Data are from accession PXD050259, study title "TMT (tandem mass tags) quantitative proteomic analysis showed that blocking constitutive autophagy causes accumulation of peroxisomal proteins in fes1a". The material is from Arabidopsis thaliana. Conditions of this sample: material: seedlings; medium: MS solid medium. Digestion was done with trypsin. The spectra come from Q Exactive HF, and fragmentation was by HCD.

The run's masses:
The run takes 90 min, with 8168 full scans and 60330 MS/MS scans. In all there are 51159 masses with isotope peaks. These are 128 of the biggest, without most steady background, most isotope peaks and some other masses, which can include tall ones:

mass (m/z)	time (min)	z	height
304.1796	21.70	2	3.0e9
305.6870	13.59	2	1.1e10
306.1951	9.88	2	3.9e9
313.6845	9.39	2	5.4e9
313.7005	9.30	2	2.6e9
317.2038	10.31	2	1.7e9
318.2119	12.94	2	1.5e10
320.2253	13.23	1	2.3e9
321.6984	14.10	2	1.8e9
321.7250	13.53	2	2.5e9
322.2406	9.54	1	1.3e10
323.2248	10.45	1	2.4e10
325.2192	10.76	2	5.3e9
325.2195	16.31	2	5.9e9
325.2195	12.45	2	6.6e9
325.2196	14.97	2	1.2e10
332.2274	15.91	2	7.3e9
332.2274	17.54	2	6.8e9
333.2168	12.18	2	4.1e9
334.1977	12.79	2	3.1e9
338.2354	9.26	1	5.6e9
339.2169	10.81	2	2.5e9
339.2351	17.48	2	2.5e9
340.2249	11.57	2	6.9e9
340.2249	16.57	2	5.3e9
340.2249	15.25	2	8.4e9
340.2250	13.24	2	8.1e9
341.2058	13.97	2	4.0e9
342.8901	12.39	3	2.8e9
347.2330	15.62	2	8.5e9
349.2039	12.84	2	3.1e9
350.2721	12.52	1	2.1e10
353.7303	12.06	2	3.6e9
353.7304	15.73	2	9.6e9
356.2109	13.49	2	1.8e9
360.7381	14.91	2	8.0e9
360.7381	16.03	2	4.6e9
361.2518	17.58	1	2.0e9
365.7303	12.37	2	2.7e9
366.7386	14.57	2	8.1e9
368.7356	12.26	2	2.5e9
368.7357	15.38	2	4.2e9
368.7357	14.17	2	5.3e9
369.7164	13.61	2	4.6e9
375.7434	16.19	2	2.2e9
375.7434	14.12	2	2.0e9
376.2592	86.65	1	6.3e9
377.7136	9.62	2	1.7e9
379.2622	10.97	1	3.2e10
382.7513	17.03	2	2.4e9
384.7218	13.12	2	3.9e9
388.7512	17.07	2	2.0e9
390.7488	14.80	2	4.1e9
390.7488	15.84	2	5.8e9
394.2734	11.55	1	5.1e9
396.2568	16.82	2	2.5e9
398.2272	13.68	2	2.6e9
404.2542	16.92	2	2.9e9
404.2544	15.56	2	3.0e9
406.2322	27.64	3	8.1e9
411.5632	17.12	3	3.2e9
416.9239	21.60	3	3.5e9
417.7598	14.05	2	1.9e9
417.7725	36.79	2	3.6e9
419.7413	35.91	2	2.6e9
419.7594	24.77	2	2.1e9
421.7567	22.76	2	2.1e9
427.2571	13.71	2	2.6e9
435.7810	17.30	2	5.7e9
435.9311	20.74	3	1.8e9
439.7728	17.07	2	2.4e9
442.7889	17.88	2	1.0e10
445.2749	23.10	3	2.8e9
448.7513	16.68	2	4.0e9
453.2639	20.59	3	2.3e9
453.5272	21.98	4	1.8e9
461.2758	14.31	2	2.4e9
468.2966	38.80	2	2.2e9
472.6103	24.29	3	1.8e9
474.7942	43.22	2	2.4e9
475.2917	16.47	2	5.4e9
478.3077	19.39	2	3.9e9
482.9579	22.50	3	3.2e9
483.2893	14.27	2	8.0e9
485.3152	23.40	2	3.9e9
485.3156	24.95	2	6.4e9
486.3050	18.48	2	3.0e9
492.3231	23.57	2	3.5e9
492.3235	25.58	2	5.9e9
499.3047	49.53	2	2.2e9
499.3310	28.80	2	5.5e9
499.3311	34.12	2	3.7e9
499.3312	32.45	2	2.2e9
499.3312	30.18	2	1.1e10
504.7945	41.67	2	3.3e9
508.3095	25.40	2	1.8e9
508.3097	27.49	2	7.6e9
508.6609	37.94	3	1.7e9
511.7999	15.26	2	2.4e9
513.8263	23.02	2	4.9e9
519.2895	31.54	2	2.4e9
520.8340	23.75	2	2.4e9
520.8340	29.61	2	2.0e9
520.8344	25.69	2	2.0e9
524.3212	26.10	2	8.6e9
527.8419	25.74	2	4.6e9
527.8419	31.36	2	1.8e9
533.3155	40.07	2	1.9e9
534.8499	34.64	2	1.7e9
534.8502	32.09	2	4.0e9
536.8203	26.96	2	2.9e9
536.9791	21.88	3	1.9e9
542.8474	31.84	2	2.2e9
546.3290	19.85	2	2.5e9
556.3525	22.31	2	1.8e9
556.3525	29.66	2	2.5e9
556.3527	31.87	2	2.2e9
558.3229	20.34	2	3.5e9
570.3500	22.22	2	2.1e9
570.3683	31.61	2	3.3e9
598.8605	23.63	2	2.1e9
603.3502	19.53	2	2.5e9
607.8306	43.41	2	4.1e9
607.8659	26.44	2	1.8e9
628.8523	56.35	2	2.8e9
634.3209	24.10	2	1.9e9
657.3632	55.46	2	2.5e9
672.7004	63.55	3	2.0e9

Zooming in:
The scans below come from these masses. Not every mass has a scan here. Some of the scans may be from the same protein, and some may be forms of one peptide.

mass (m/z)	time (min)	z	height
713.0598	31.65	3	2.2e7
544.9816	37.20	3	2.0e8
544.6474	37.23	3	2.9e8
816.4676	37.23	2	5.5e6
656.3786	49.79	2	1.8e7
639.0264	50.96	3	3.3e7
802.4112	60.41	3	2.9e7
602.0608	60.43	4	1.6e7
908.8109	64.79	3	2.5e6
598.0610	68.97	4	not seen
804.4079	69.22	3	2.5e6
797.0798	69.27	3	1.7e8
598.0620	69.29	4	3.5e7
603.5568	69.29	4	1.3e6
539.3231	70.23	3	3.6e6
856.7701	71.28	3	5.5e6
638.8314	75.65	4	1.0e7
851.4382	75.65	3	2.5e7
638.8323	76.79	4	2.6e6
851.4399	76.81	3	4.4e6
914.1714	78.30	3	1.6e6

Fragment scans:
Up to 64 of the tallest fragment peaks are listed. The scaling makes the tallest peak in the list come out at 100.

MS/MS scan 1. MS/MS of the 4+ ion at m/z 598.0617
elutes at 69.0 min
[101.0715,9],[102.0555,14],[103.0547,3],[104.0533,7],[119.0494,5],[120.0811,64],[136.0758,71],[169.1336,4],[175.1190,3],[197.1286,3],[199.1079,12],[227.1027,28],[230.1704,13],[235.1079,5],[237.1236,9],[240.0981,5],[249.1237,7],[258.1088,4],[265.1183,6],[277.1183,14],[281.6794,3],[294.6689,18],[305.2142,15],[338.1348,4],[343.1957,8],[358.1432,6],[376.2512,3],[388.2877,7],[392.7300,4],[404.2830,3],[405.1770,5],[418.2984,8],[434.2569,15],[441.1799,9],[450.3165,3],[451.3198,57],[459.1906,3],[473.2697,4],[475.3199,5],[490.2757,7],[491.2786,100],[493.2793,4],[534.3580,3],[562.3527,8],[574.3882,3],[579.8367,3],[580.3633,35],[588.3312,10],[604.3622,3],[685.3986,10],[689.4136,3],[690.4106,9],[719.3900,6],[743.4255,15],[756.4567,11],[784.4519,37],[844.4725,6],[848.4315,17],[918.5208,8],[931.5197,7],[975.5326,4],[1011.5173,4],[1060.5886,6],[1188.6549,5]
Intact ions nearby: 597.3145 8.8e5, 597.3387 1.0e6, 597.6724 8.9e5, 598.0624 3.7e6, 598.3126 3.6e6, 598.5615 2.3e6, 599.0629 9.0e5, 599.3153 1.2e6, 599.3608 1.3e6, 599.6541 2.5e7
Best hit: [TMTpro]-EGPPVFEQPEMTYEK[TMTpro]
Match confidence: firm, 99%
Fragment matches: 451.3198 -> y1; 580.3633 -> y2; 743.4255 -> y3; 844.4725 -> y4; 434.2569 -> b1; 491.2786 -> b2; 588.3312 -> b3; 784.4519 -> b5; 931.5197 -> b6; 562.3527 -> y2-18; 281.6794 -> y2-18^2+; 473.2697 -> b2-18; 756.4567 -> a5; 169.1336 -> PV-28 internal; 197.1286 -> PV internal; 199.1079 -> PE-28 internal; 227.1027 -> PE internal; 237.1236 -> TY-28 internal; 240.0981 -> EQ-18 internal; 249.1237 -> FE-28 internal; 258.1088 -> EQ internal; 265.1183 -> TY internal; 277.1183 -> FE internal; 358.1432 -> PEM internal; 405.1770 -> FEQ internal; 459.1906 -> PEMT internal; 101.0715 -> imm(Q); 102.0555 -> imm(E); 104.0533 -> imm(M); 120.0811 -> imm(F); 136.0758 -> imm(Y); 305.2142 -> intact tag

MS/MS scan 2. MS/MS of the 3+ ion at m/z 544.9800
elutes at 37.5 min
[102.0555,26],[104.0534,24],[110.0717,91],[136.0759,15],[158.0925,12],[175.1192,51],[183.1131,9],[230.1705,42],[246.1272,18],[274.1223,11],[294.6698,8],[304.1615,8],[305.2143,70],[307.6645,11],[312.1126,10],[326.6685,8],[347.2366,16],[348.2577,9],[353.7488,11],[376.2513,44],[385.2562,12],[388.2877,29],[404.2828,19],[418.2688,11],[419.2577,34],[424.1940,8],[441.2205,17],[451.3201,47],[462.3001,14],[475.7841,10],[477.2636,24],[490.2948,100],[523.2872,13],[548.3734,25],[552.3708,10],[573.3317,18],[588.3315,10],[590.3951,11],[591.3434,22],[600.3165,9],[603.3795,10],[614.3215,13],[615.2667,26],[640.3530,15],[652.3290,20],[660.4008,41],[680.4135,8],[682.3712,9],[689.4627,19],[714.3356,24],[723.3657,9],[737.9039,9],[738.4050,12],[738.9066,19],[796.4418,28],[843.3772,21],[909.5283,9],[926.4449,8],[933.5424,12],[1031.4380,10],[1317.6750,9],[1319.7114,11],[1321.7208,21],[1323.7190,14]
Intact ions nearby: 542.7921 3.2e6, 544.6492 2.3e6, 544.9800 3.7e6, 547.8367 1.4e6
Best hit: [TMTpro]-VYDDEVRK[TMTpro] via the M+1 peak
Match confidence: good, 85%
Other contenders: other (speculative, 15%)
Fragment matches: 451.3201 -> y1; 353.7488 -> y3^2+; 418.2688 -> y4^2+; 475.7841 -> y5^2+; 404.2828 -> b1; 682.3712 -> b3; 926.4449 -> b5; 590.3951 -> y2-17; 689.4627 -> y3-17; 933.5424 -> y5-17; 102.0555 -> imm(E); 136.0759 -> imm(Y); 305.2143 -> intact tag

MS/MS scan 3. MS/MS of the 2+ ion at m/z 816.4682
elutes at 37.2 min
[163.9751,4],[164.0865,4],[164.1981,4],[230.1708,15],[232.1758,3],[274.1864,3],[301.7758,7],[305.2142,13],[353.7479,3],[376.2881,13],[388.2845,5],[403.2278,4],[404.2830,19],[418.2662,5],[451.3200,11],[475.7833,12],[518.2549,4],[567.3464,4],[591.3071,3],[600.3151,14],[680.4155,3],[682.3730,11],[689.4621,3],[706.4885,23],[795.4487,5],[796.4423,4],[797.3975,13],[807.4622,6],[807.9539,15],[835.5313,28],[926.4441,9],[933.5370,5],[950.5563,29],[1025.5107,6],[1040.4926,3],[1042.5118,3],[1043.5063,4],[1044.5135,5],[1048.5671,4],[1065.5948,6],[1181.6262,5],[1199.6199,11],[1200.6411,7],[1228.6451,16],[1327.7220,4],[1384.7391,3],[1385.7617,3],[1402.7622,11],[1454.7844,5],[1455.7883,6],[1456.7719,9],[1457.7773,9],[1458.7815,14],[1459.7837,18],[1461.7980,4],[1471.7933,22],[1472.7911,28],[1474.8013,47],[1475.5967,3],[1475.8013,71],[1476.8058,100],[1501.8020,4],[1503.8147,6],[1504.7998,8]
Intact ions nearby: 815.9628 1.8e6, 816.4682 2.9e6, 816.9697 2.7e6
Best hit: [TMTpro]-VYDDEVRK[TMTpro]
Match confidence: firm, 99%
Fragment matches: 451.3200 -> y1; 706.4885 -> y3; 835.5313 -> y4; 418.2662 -> y4^2+; 950.5563 -> y5; 475.7833 -> y5^2+; 1065.5948 -> y6; 1228.6451 -> y7; 404.2830 -> b1; 567.3464 -> b2; 682.3730 -> b3; 797.3975 -> b4; 926.4441 -> b5; 1025.5107 -> b6; 591.3071 -> b7^2+; 689.4621 -> y3-17; 933.5370 -> y5-17; 1048.5671 -> y6-17; 376.2881 -> a1; 807.4622 -> prec-18^2+; 807.9539 -> prec-17^2+; 305.2142 -> intact tag

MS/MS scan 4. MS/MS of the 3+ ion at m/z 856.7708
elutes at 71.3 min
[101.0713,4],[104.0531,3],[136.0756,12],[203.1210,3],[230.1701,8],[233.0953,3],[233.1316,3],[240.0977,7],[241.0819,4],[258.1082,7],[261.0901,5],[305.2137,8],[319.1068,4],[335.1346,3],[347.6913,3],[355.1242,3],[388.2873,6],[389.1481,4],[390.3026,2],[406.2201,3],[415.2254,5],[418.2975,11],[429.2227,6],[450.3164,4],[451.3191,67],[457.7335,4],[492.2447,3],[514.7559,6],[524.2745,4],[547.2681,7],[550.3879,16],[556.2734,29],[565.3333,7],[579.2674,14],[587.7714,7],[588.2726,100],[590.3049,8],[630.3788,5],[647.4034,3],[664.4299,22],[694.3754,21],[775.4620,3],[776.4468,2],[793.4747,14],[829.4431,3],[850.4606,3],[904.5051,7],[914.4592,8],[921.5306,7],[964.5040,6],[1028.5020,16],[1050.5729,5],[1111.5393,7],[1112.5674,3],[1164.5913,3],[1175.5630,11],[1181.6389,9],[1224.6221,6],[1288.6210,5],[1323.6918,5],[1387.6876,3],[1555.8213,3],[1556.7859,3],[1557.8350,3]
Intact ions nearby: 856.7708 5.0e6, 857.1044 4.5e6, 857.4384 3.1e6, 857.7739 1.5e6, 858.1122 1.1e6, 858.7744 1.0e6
Best hit: [TMTpro]-LM[Oxidation]EYGNM[Oxidation]LVMEQENVK[TMTpro]
Match confidence: firm, 99%
Fragment matches: 451.3191 -> y1; 550.3879 -> y2; 664.4299 -> y3; 793.4747 -> y4; 921.5306 -> y5; 1050.5729 -> y6; 418.2975 -> b1; 565.3333 -> b2; 694.3754 -> b3; 914.4592 -> b5; 1028.5020 -> b6; 1288.6210 -> b8; 1387.6876 -> b9; 647.4034 -> y3-17; 775.4620 -> y4-18; 776.4468 -> y4-17; 904.5051 -> y5-17; 1164.5913 -> y7-17; 630.3788 -> b3-64; 850.4606 -> b5-64; 964.5040 -> b6-64; 1111.5393 -> b7-64; 1224.6221 -> b8-64; 1323.6918 -> b9-64; 390.3026 -> a1; 233.0953 -> ME-28 internal; 240.0977 -> EQ-18 internal; 258.1082 -> EQ internal; 261.0901 -> ME internal; 319.1068 -> GNM[Oxidation] internal; 335.1346 -> YGN internal; 389.1481 -> MEQ internal; 101.0713 -> imm(Q); 104.0531 -> imm(M); 136.0756 -> imm(Y); 305.2137 -> intact tag

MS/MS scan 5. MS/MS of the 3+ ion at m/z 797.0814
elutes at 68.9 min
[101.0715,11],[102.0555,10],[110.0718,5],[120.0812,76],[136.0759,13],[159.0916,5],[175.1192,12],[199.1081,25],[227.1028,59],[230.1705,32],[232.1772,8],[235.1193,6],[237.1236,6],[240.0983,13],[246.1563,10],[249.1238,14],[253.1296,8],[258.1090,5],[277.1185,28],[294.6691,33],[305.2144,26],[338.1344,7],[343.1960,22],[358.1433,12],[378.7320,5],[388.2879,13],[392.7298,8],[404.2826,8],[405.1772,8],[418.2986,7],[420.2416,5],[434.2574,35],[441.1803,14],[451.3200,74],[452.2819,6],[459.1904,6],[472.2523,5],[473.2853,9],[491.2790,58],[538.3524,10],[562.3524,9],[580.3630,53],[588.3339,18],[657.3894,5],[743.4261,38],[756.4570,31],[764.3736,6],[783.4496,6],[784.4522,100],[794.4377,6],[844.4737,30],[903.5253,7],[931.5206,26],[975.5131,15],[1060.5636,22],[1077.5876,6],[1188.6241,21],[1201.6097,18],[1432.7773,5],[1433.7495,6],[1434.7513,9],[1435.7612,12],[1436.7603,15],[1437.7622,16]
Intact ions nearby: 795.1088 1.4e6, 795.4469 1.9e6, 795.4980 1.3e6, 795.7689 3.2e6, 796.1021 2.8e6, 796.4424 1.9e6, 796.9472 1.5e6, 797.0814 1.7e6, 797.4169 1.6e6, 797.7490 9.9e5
The same neutral mass as scan 1, at another charge and at about the same time. Shared peaks include that scan's b2, b3, b5, b6, y1, y2, y3 and y4.
Best hit: [TMTpro]-EGPPVFEQPEMTYEK[TMTpro]
Match confidence: firm, 99%
Fragment matches: 451.3200 -> y1; 580.3630 -> y2; 743.4261 -> y3; 844.4737 -> y4; 975.5131 -> y5; 1201.6097 -> y7; 434.2574 -> b1; 491.2790 -> b2; 588.3339 -> b3; 784.4522 -> b5; 931.5206 -> b6; 1060.5636 -> b7; 1188.6241 -> b8; 562.3524 -> y2-18; 756.4570 -> a5; 903.5253 -> a6; 199.1081 -> PE-28 internal; 227.1028 -> PE internal; 240.0983 -> EQ-18 internal; 249.1238 -> FE-28 internal; 258.1090 -> EQ internal; 277.1185 -> FE internal; 358.1433 -> PEM internal; 405.1772 -> FEQ internal; 459.1904 -> PEMT internal; 101.0715 -> imm(Q); 102.0555 -> imm(E); 120.0812 -> imm(F); 136.0759 -> imm(Y); 305.2144 -> intact tag

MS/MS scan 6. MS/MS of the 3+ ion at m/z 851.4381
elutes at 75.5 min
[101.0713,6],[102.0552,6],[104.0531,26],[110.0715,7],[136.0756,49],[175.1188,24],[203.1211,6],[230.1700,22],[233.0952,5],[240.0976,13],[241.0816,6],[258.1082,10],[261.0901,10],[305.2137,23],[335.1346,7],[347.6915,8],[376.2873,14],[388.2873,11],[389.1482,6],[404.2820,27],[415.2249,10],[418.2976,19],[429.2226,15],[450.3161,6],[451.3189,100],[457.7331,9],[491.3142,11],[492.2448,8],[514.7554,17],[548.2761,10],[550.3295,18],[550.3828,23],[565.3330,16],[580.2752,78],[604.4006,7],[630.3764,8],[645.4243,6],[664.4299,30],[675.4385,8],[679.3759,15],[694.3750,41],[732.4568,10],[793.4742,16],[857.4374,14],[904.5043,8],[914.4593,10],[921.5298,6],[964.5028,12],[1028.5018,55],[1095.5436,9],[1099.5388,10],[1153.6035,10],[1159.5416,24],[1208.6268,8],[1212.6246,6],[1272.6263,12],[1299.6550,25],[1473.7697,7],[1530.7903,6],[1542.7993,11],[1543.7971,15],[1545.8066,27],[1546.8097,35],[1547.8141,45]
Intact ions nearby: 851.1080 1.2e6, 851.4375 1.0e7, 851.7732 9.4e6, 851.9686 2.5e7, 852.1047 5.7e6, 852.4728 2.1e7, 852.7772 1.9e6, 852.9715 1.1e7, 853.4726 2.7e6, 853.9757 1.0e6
Against scan 4, the neutral mass is about 16.00 Da lighter. Recurring here: that scan's b3, b5, b6, y1, y2, y3, y4 and y5. Shifted by that mass: that scan's b8 to 1272.6263.
Best hit: [TMTpro]-LM[Oxidation]EYGNMLVMEQENVK[TMTpro]
Match confidence: firm, 99%
Fragment matches: 451.3189 -> y1; 550.3828 -> y2; 664.4299 -> y3; 793.4742 -> y4; 921.5298 -> y5; 418.2976 -> b1; 565.3330 -> b2; 694.3750 -> b3; 857.4374 -> b4; 914.4593 -> b5; 1028.5018 -> b6; 1159.5416 -> b7; 1272.6263 -> b8; 904.5043 -> y5-17; 630.3764 -> b3-64; 964.5028 -> b6-64; 1095.5436 -> b7-64; 1208.6268 -> b8-64; 233.0952 -> ME-28 internal; 240.0976 -> EQ-18 internal; 258.1082 -> EQ internal; 261.0901 -> ME internal; 335.1346 -> YGN internal; 389.1482 -> MEQ internal; 101.0713 -> imm(Q); 102.0552 -> imm(E); 104.0531 -> imm(M); 136.0756 -> imm(Y); 305.2137 -> intact tag
Probable co-eluting peptide: [TMTpro]-VSLAGYEEYIVR, charge 2, m/z 851.97; its peaks: 175.1188 -> y1; 491.3142 -> b2; 550.3295 -> y4; 604.4006 -> b3; 675.4385 -> b4; 679.3759 -> y5; 732.4568 -> b5; 1099.5388 -> y9; 1153.6035 -> b8; 1212.6246 -> y10; 1299.6550 -> y11

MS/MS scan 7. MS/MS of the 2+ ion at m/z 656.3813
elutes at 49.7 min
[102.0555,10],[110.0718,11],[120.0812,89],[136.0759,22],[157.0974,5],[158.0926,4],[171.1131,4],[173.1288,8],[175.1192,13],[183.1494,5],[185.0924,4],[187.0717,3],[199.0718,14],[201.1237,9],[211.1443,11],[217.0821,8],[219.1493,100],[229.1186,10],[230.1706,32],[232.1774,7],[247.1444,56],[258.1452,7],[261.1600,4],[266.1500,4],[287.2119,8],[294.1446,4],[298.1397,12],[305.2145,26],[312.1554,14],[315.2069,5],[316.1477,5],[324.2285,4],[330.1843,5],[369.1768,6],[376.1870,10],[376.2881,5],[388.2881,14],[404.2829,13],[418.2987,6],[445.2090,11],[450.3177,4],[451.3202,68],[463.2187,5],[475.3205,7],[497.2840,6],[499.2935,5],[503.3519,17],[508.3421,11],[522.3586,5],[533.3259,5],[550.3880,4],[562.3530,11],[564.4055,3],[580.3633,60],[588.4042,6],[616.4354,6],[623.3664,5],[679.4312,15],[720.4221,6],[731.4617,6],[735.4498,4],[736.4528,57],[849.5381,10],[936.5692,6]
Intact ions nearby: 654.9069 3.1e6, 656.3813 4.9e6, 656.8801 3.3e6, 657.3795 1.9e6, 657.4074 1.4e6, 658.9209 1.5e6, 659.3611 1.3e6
Best hit: FVESLGVEK[TMTpro]
Match confidence: firm, 99%
Fragment matches: 451.3202 -> y1; 580.3633 -> y2; 679.4312 -> y3; 736.4528 -> y4; 849.5381 -> y5; 936.5692 -> y6; 247.1444 -> b2; 376.1870 -> b3; 463.2187 -> b4; 562.3530 -> y2-18; 445.2090 -> b4-18; 219.1493 -> a2; 157.0974 -> GV internal; 171.1131 -> LG internal; 173.1288 -> SL-28 internal; 199.0718 -> ES-18 internal; 201.1237 -> SL internal; 217.0821 -> ES internal; 229.1186 -> VE internal; 258.1452 -> SLG internal; 298.1397 -> VES-18 internal; 316.1477 -> VES internal; 102.0555 -> imm(E); 120.0812 -> imm(F); 305.2145 -> intact tag

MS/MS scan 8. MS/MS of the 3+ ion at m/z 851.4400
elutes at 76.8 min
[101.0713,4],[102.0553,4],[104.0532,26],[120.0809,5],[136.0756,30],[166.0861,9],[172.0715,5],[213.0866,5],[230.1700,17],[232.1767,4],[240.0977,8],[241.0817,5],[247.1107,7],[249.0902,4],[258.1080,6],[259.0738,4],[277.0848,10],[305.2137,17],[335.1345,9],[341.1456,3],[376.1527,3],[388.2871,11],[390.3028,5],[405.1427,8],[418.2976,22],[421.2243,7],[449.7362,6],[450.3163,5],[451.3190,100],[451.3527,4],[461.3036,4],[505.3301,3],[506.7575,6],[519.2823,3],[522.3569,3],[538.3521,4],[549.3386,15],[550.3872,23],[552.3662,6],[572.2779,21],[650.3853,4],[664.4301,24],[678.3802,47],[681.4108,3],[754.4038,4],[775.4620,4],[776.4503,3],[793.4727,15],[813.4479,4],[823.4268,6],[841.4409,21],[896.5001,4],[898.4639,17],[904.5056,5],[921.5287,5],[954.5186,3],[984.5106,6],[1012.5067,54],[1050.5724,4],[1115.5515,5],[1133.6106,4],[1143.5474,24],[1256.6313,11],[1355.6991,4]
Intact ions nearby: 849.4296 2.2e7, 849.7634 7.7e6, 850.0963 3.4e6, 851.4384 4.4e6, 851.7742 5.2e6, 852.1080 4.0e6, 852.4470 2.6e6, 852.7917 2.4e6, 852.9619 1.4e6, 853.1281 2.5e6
The same precursor as scan 6. A modification may sit on another residue here, which would move the fragments between the two sites. Shared peaks include that scan's b1, y1, y2, y3, y4 and y5.
Best hit: [TMTpro]-LMEYGNMLVM[Oxidation]EQENVK[TMTpro]
Match confidence: firm, 99%
Fragment matches: 451.3190 -> y1; 550.3872 -> y2; 664.4301 -> y3; 793.4727 -> y4; 921.5287 -> y5; 1050.5724 -> y6; 418.2976 -> b1; 549.3386 -> b2; 678.3802 -> b3; 841.4409 -> b4; 898.4639 -> b5; 1012.5067 -> b6; 1143.5474 -> b7; 1256.6313 -> b8; 1355.6991 -> b9; 775.4620 -> y4-18; 776.4503 -> y4-17; 904.5056 -> y5-17; 1133.6106 -> y7-64; 823.4268 -> b4-18; 390.3028 -> a1; 650.3853 -> a3; 813.4479 -> a4; 984.5106 -> a6; 1115.5515 -> a7; 172.0715 -> GN internal; 240.0977 -> EQ-18 internal; 247.1107 -> VM[Oxidation] internal; 249.0902 -> M[Oxidation]E-28 internal; 258.1080 -> EQ internal; 259.0738 -> M[Oxidation]E-18 internal; 277.0848 -> M[Oxidation]E internal; 335.1345 -> YGN internal; 376.1527 -> VM[Oxidation]E internal; 405.1427 -> M[Oxidation]EQ internal; 101.0713 -> imm(Q); 102.0553 -> imm(E); 104.0532 -> imm(M); 136.0756 -> imm(Y); 305.2137 -> intact tag

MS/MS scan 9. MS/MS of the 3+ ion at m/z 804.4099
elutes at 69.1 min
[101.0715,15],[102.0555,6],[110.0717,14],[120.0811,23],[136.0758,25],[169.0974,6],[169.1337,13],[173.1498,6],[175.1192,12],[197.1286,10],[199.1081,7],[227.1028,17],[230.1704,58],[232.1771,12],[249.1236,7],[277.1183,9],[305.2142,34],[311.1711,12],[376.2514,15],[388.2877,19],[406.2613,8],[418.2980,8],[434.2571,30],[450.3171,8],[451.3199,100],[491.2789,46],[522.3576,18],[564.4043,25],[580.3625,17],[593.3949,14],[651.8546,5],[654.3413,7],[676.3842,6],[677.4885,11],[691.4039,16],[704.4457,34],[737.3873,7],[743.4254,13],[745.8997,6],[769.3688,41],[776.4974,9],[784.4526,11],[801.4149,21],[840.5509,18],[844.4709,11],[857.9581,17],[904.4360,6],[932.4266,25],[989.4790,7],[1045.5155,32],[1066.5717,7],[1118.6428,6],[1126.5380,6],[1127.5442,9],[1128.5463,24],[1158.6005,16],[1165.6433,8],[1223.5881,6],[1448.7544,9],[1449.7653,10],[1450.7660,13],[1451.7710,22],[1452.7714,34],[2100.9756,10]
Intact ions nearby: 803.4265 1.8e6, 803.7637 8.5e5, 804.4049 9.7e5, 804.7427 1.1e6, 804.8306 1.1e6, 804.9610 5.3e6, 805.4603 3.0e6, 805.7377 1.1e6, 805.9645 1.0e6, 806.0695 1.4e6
Relative to scan 5, the neutral mass is about 21.99 Da heavier. Shared peaks include that scan's b1, b2, b5, y1, y2, y3 and y4. Shifted by that mass: scan 5's y7 to 1223.5881.
Best hit: [TMTpro]-EGPPVFEQPEMTYEK[TMTpro] + a sodium ion in place of a proton (+21.982 Da) (site open)
Match confidence: good, 90%
Fragment matches: 451.3199 -> y1; 580.3625 -> y2; 743.4254 -> y3; 844.4709 -> y4; 1126.5380 -> y6; 1223.5881 -> y7; 989.4790 -> y14^2+; 434.2571 -> b1; 491.2789 -> b2; 784.4526 -> b5; 406.2613 -> a1; 101.0715 -> imm(Q); 102.0555 -> imm(E); 120.0811 -> imm(F); 136.0758 -> imm(Y); 305.2142 -> intact tag

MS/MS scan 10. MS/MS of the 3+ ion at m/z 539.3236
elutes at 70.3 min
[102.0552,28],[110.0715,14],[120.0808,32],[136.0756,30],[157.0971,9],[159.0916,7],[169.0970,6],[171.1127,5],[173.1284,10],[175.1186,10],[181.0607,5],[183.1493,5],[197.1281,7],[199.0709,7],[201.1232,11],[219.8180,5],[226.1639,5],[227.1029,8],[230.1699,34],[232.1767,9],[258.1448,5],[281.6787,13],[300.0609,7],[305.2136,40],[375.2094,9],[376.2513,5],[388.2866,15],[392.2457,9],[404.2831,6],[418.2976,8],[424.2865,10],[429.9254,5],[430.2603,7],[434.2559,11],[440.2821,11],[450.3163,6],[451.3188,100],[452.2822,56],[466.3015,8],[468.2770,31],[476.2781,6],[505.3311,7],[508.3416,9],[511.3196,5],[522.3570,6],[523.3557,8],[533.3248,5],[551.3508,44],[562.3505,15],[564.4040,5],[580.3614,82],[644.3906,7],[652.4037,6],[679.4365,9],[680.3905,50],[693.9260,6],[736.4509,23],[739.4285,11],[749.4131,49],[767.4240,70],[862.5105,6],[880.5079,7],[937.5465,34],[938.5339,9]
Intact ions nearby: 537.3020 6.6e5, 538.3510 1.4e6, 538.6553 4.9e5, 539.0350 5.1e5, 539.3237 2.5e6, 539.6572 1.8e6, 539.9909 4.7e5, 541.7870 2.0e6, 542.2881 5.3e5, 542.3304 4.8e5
Relative to scan 7, the neutral mass is about 304.20 Da heavier. The peaks in common include scan 7's y1, y2, y3 and y4. Shifted by that mass: that scan's b2 to 551.3508, b3 to 680.3905, b4 to 767.4240.
Best hit: [TMTpro]-FVESLGVEK[TMTpro]
Match confidence: firm, 99%
Fragment matches: 451.3188 -> y1; 226.1639 -> y1^2+; 580.3614 -> y2; 679.4365 -> y3; 736.4509 -> y4; 452.2822 -> b1; 551.3508 -> b2; 680.3905 -> b3; 767.4240 -> b4; 880.5079 -> b5; 562.3505 -> y2-18; 281.6787 -> y2-18^2+; 749.4131 -> b4-18; 424.2865 -> a1; 523.3557 -> a2; 652.4037 -> a3; 739.4285 -> a4; 157.0971 -> GV internal; 171.1127 -> LG internal; 173.1284 -> SL-28 internal; 201.1232 -> SL internal; 258.1448 -> SLG internal; 102.0552 -> imm(E); 120.0808 -> imm(F); 305.2136 -> intact tag

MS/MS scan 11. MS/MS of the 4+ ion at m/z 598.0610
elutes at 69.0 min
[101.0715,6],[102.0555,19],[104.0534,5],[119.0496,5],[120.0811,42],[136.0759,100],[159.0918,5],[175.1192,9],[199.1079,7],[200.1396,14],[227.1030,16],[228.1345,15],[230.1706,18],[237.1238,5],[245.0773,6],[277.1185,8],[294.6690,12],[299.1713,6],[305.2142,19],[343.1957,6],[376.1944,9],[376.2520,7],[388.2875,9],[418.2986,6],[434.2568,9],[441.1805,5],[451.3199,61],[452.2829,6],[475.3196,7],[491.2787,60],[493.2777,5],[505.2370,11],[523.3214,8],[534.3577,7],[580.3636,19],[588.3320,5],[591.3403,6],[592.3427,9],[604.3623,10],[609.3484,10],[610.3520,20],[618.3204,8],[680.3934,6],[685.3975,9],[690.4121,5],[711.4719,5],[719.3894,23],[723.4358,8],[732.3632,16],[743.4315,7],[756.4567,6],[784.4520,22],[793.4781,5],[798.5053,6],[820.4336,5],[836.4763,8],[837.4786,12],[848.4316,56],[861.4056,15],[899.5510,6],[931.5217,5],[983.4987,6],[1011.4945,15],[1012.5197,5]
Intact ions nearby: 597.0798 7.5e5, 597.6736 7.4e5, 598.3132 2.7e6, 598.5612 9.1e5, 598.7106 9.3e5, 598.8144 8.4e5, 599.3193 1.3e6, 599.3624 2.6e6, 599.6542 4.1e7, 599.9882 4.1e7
The same precursor as scan 1 and at about the same time. The peaks in common include scan 1's b1, b2, b3, b5, b6, y1, y2 and y3.
Best hit: [TMTpro]-EGPPVFEQPEMTYEK[TMTpro]
Match confidence: firm, 99%
Fragment matches: 451.3199 -> y1; 580.3636 -> y2; 743.4315 -> y3; 434.2568 -> b1; 491.2787 -> b2; 588.3320 -> b3; 784.4520 -> b5; 931.5217 -> b6; 756.4567 -> a5; 101.0715 -> imm(Q); 102.0555 -> imm(E); 104.0534 -> imm(M); 120.0811 -> imm(F); 136.0759 -> imm(Y); 305.2142 -> intact tag

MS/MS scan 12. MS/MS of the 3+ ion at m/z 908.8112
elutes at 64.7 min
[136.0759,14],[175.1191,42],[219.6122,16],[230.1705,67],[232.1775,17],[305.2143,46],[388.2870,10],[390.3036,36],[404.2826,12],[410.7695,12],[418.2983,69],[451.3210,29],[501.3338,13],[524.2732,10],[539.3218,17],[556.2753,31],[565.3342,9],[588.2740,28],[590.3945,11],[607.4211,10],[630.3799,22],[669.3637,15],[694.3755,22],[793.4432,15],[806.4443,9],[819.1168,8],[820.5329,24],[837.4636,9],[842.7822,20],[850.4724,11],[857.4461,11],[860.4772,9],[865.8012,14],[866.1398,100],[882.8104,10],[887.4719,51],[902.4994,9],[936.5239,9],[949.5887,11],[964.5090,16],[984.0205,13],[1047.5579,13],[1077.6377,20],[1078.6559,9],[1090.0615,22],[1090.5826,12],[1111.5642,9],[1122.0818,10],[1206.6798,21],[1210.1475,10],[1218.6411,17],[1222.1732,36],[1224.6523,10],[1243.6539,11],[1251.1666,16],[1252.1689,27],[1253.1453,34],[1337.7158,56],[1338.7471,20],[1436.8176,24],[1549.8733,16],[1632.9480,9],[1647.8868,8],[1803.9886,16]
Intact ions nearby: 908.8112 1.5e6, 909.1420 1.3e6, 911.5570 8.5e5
Relative to scan 4, this peptide measures about 156.12 Da heavier. Recurring here: that scan's b1, b2 and b3. Moved by the same mass: scan 4's y3 to 820.5329 (y4 here), y5 to 1077.6377 (y6 here), y6 to 1206.6798 (y7 here).
Best hit: [TMTpro]-LM[Oxidation]EYGNM[Oxidation]LVMEQENVK[TMTpro]R
Match confidence: good, 90%
Fragment matches: 175.1191 -> y1; 607.4211 -> y2; 820.5329 -> y4; 410.7695 -> y4^2+; 1077.6377 -> y6; 539.3218 -> y6^2+; 1206.6798 -> y7; 1337.7158 -> y8; 669.3637 -> y8^2+; 1549.8733 -> y10; 418.2983 -> b1; 565.3342 -> b2; 694.3755 -> b3; 857.4461 -> b4; 590.3945 -> y2-17; 501.3338 -> b2-64; 630.3799 -> b3-64; 793.4432 -> b4-64; 964.5090 -> b6-64; 390.3036 -> a1; 887.4719 -> prec-64^3+; 136.0759 -> imm(Y); 305.2143 -> intact tag

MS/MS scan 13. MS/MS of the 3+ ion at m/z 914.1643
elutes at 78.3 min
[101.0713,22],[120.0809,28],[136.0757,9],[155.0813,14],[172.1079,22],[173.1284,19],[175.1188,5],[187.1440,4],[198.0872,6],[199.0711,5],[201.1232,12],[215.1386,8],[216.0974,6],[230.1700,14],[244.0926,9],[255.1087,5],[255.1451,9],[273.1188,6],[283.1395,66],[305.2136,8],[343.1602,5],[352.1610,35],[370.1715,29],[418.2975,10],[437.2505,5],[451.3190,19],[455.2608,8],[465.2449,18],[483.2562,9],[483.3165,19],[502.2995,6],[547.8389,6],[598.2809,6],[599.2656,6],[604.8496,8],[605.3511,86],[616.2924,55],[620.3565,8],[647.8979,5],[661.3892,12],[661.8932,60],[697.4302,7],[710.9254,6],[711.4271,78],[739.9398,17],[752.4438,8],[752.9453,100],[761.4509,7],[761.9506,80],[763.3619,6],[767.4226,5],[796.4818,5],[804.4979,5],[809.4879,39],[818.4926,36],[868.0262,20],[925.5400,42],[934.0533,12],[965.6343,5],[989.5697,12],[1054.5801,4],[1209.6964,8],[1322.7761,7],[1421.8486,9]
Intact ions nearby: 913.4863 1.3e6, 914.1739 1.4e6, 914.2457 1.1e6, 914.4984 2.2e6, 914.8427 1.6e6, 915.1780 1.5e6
Best hit: [TMTpro]-IK[TMTpro]DEDIVTLVDQFPGQSID
Match confidence: firm, 99%
Fragment matches: 616.2924 -> y6; 763.3619 -> y7; 418.2975 -> b1; 965.6343 -> b3; 483.3165 -> b3^2+; 547.8389 -> b4^2+; 1209.6964 -> b5; 605.3511 -> b5^2+; 1322.7761 -> b6; 661.8932 -> b6^2+; 1421.8486 -> b7; 711.4271 -> b7^2+; 761.9506 -> b8^2+; 818.4926 -> b9^2+; 868.0262 -> b10^2+; 925.5400 -> b11^2+; 989.5697 -> b12^2+; 598.2809 -> y6-18; 599.2656 -> y6-17; 752.9453 -> b8-18^2+; 809.4879 -> b9-18^2+; 155.0813 -> PG internal; 173.1284 -> VT-28 internal; 187.1440 -> TL-28 internal; 198.0872 -> QS-18 internal; 201.1232 -> VT internal; 215.1386 -> TL internal; 216.0974 -> QS internal; 244.0926 -> DQ internal; 255.1087 -> GQS-18 internal; 273.1188 -> GQS internal; 283.1395 -> PGQ internal; 343.1602 -> VDQ internal; 370.1715 -> PGQS internal; 483.2562 -> PGQSI internal; 101.0713 -> imm(Q); 120.0809 -> imm(F); 305.2136 -> intact tag

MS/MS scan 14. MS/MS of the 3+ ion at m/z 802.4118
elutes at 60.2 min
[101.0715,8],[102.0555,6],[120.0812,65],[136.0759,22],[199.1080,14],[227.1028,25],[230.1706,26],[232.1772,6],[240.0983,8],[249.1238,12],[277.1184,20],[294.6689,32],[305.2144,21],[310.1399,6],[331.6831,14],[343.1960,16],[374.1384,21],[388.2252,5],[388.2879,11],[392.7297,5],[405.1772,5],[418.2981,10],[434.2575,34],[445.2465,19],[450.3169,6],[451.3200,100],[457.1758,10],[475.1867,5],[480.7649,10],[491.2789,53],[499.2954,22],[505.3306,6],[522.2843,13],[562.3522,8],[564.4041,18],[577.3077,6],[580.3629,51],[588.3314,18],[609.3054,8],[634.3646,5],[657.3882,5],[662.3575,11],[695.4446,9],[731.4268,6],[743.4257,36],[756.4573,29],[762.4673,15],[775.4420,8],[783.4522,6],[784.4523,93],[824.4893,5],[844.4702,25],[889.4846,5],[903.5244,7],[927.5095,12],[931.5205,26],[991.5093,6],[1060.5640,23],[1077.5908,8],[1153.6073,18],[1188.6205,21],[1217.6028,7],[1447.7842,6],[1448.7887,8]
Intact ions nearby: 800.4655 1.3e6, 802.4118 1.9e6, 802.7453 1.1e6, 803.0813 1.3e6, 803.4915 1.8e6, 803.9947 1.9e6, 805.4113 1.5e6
Compared with scan 5, the neutral mass is about 15.99 Da heavier. Recurring here: scan 5's b5, b6, b7, b8, y1, y2, y3 and y4. Shifted by that mass: that scan's y5 to 991.5093, y7 to 1217.6028.
Best hit: [TMTpro]-EGPPVFEQPEM[Oxidation]TYEK[TMTpro]
Match confidence: firm, 99%
Fragment matches: 451.3200 -> y1; 580.3629 -> y2; 743.4257 -> y3; 844.4702 -> y4; 991.5093 -> y5; 1217.6028 -> y7; 609.3054 -> y7^2+; 434.2575 -> b1; 491.2789 -> b2; 588.3314 -> b3; 784.4523 -> b5; 931.5205 -> b6; 1060.5640 -> b7; 1188.6205 -> b8; 562.3522 -> y2-18; 927.5095 -> y5-64; 1153.6073 -> y7-64; 577.3077 -> y7-64^2+; 756.4573 -> a5; 903.5244 -> a6; 199.1080 -> PE-28 internal; 227.1028 -> PE internal; 249.1238 -> FE-28 internal; 277.1184 -> FE internal; 374.1384 -> PEM[Oxidation] internal; 405.1772 -> FEQ internal; 475.1867 -> PEM[Oxidation]T internal; 101.0715 -> imm(Q); 102.0555 -> imm(E); 120.0812 -> imm(F); 136.0759 -> imm(Y); 305.2144 -> intact tag

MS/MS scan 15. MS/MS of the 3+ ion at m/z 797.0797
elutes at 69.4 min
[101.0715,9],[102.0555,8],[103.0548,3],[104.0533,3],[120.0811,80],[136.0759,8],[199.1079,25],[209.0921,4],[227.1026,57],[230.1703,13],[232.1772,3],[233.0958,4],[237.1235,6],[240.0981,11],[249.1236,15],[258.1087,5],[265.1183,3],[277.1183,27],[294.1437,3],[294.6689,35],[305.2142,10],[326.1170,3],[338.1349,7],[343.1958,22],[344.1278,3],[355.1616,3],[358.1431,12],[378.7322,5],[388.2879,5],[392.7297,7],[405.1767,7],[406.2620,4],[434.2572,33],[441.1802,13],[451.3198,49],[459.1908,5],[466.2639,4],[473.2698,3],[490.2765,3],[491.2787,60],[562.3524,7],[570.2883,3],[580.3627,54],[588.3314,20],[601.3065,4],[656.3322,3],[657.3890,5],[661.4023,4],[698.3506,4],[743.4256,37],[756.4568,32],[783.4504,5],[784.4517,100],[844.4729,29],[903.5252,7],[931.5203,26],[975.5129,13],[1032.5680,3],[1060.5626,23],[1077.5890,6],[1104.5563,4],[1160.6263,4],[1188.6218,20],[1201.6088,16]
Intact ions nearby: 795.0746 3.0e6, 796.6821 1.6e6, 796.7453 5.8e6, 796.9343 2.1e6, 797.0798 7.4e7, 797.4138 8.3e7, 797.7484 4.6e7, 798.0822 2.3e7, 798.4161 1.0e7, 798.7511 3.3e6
The same neutral mass as scan 1, at another charge and at about the same time. Shared peaks include scan 1's b2, b3, b5, b6, y1, y2, y3 and y4.
Best hit: [TMTpro]-EGPPVFEQPEMTYEK[TMTpro]
Match confidence: firm, 99%
Fragment matches: 451.3198 -> y1; 580.3627 -> y2; 743.4256 -> y3; 844.4729 -> y4; 975.5129 -> y5; 1104.5563 -> y6; 1201.6088 -> y7; 601.3065 -> y7^2+; 434.2572 -> b1; 491.2787 -> b2; 588.3314 -> b3; 784.4517 -> b5; 931.5203 -> b6; 1060.5626 -> b7; 1188.6218 -> b8; 562.3524 -> y2-18; 656.3322 -> y8-18^2+; 473.2698 -> b2-18; 406.2620 -> a1; 756.4568 -> a5; 903.5252 -> a6; 1032.5680 -> a7; 1160.6263 -> a8; 199.1079 -> PE-28 internal; 209.0921 -> PE-18 internal; 227.1026 -> PE internal; 233.0958 -> MT internal; 237.1235 -> TY-28 internal; 240.0981 -> EQ-18 internal; 249.1236 -> FE-28 internal; 258.1087 -> EQ internal; 265.1183 -> TY internal; 277.1183 -> FE internal; 355.1616 -> EQP internal; 358.1431 -> PEM internal; 405.1767 -> FEQ internal; 459.1908 -> PEMT internal; 570.2883 -> PPVFE internal; 698.3506 -> PPVFEQ internal; 101.0715 -> imm(Q); 102.0555 -> imm(E); 104.0533 -> imm(M); 120.0811 -> imm(F); 136.0759 -> imm(Y); 305.2142 -> intact tag

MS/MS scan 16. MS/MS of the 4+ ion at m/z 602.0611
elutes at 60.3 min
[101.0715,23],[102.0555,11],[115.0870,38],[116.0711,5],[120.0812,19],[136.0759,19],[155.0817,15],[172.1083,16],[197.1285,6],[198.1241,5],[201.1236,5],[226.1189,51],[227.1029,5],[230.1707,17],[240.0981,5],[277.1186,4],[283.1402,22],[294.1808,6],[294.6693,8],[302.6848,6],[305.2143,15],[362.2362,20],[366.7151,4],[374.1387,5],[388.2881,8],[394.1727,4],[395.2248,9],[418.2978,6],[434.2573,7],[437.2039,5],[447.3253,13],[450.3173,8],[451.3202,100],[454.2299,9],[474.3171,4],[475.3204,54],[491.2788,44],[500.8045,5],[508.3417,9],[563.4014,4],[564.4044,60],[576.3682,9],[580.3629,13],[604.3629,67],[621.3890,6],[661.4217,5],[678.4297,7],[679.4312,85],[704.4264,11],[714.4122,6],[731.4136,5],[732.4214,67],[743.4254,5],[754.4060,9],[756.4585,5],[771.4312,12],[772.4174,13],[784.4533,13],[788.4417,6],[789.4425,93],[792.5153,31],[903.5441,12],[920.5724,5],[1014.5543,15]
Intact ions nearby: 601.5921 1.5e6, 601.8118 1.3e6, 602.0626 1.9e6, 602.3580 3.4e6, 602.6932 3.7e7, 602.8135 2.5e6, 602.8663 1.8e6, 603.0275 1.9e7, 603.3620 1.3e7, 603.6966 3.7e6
Same neutral mass as scan 14, in a different charge state and at about the same time. Shared peaks include scan 14's b1, b2, b5, y1, y2 and y3.
Best hit: [TMTpro]-EGPPVFEQPEM[Oxidation]TYEK[TMTpro]
Match confidence: good, 90%
Fragment matches: 451.3202 -> y1; 580.3629 -> y2; 743.4254 -> y3; 434.2573 -> b1; 491.2788 -> b2; 784.4533 -> b5; 756.4585 -> a5; 101.0715 -> imm(Q); 102.0555 -> imm(E); 120.0812 -> imm(F); 136.0759 -> imm(Y); 305.2143 -> intact tag
Probable co-eluting peptide: [TMTpro]-GIEQGPQIDLK[TMTpro], charge 3, m/z 602.70; its peaks: 475.3204 -> b2; 564.4044 -> y2; 604.3629 -> b3; 679.4312 -> y3; 732.4214 -> b4; 789.4425 -> b5; 792.5153 -> y4; 920.5724 -> y5; 1014.5543 -> b7

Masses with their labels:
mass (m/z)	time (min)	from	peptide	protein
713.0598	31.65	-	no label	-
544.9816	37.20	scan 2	[TMTpro]-VYDDEVRK[TMTpro] via the M+1 peak	RCA
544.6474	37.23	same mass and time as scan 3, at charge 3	[TMTpro]-VYDDEVRK[TMTpro]	RCA
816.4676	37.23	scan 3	[TMTpro]-VYDDEVRK[TMTpro]	RCA
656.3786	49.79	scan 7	FVESLGVEK[TMTpro]	RCA
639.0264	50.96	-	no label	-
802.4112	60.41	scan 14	[TMTpro]-EGPPVFEQPEM[Oxidation]TYEK[TMTpro]	RCA
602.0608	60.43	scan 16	[TMTpro]-EGPPVFEQPEM[Oxidation]TYEK[TMTpro]	RCA
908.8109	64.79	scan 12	[TMTpro]-LM[Oxidation]EYGNM[Oxidation]LVMEQENVK[TMTpro]R	RCA
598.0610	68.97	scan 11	[TMTpro]-EGPPVFEQPEMTYEK[TMTpro]	RCA
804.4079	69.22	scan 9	[TMTpro]-EGPPVFEQPEMTYEK[TMTpro], carrying a sodium ion in place of a proton (+21.982 Da) at an undetermined site	RCA
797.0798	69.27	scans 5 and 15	[TMTpro]-EGPPVFEQPEMTYEK[TMTpro]	RCA
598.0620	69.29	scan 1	[TMTpro]-EGPPVFEQPEMTYEK[TMTpro]	RCA
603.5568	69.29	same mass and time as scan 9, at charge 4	[TMTpro]-EGPPVFEQPEMTYEK[TMTpro], carrying a sodium ion in place of a proton (+21.982 Da) at an undetermined site	RCA
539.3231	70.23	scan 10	[TMTpro]-FVESLGVEK[TMTpro]	RCA
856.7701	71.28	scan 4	[TMTpro]-LM[Oxidation]EYGNM[Oxidation]LVMEQENVK[TMTpro]	RCA
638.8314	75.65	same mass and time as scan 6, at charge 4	[TMTpro]-LM[Oxidation]EYGNMLVMEQENVK[TMTpro]	RCA
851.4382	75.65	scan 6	[TMTpro]-LM[Oxidation]EYGNMLVMEQENVK[TMTpro]	RCA
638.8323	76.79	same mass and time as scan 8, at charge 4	[TMTpro]-LMEYGNMLVM[Oxidation]EQENVK[TMTpro]	RCA
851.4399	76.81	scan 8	[TMTpro]-LMEYGNMLVM[Oxidation]EQENVK[TMTpro]	RCA
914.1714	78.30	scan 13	[TMTpro]-IK[TMTpro]DEDIVTLVDQFPGQSID	RCA

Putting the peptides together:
- Scans 1, 2, 3, 4, 5, 6, 7, 8, 9, 10, 11, 12, 13, 14, 15 and 16: 6 peptides of Ribulose bisphosphate carboxylase/oxygenase activase, chloroplastic (RCA, P10896). These scans cover residues 325-343, 352-368 and 378-409 of its 474 residues.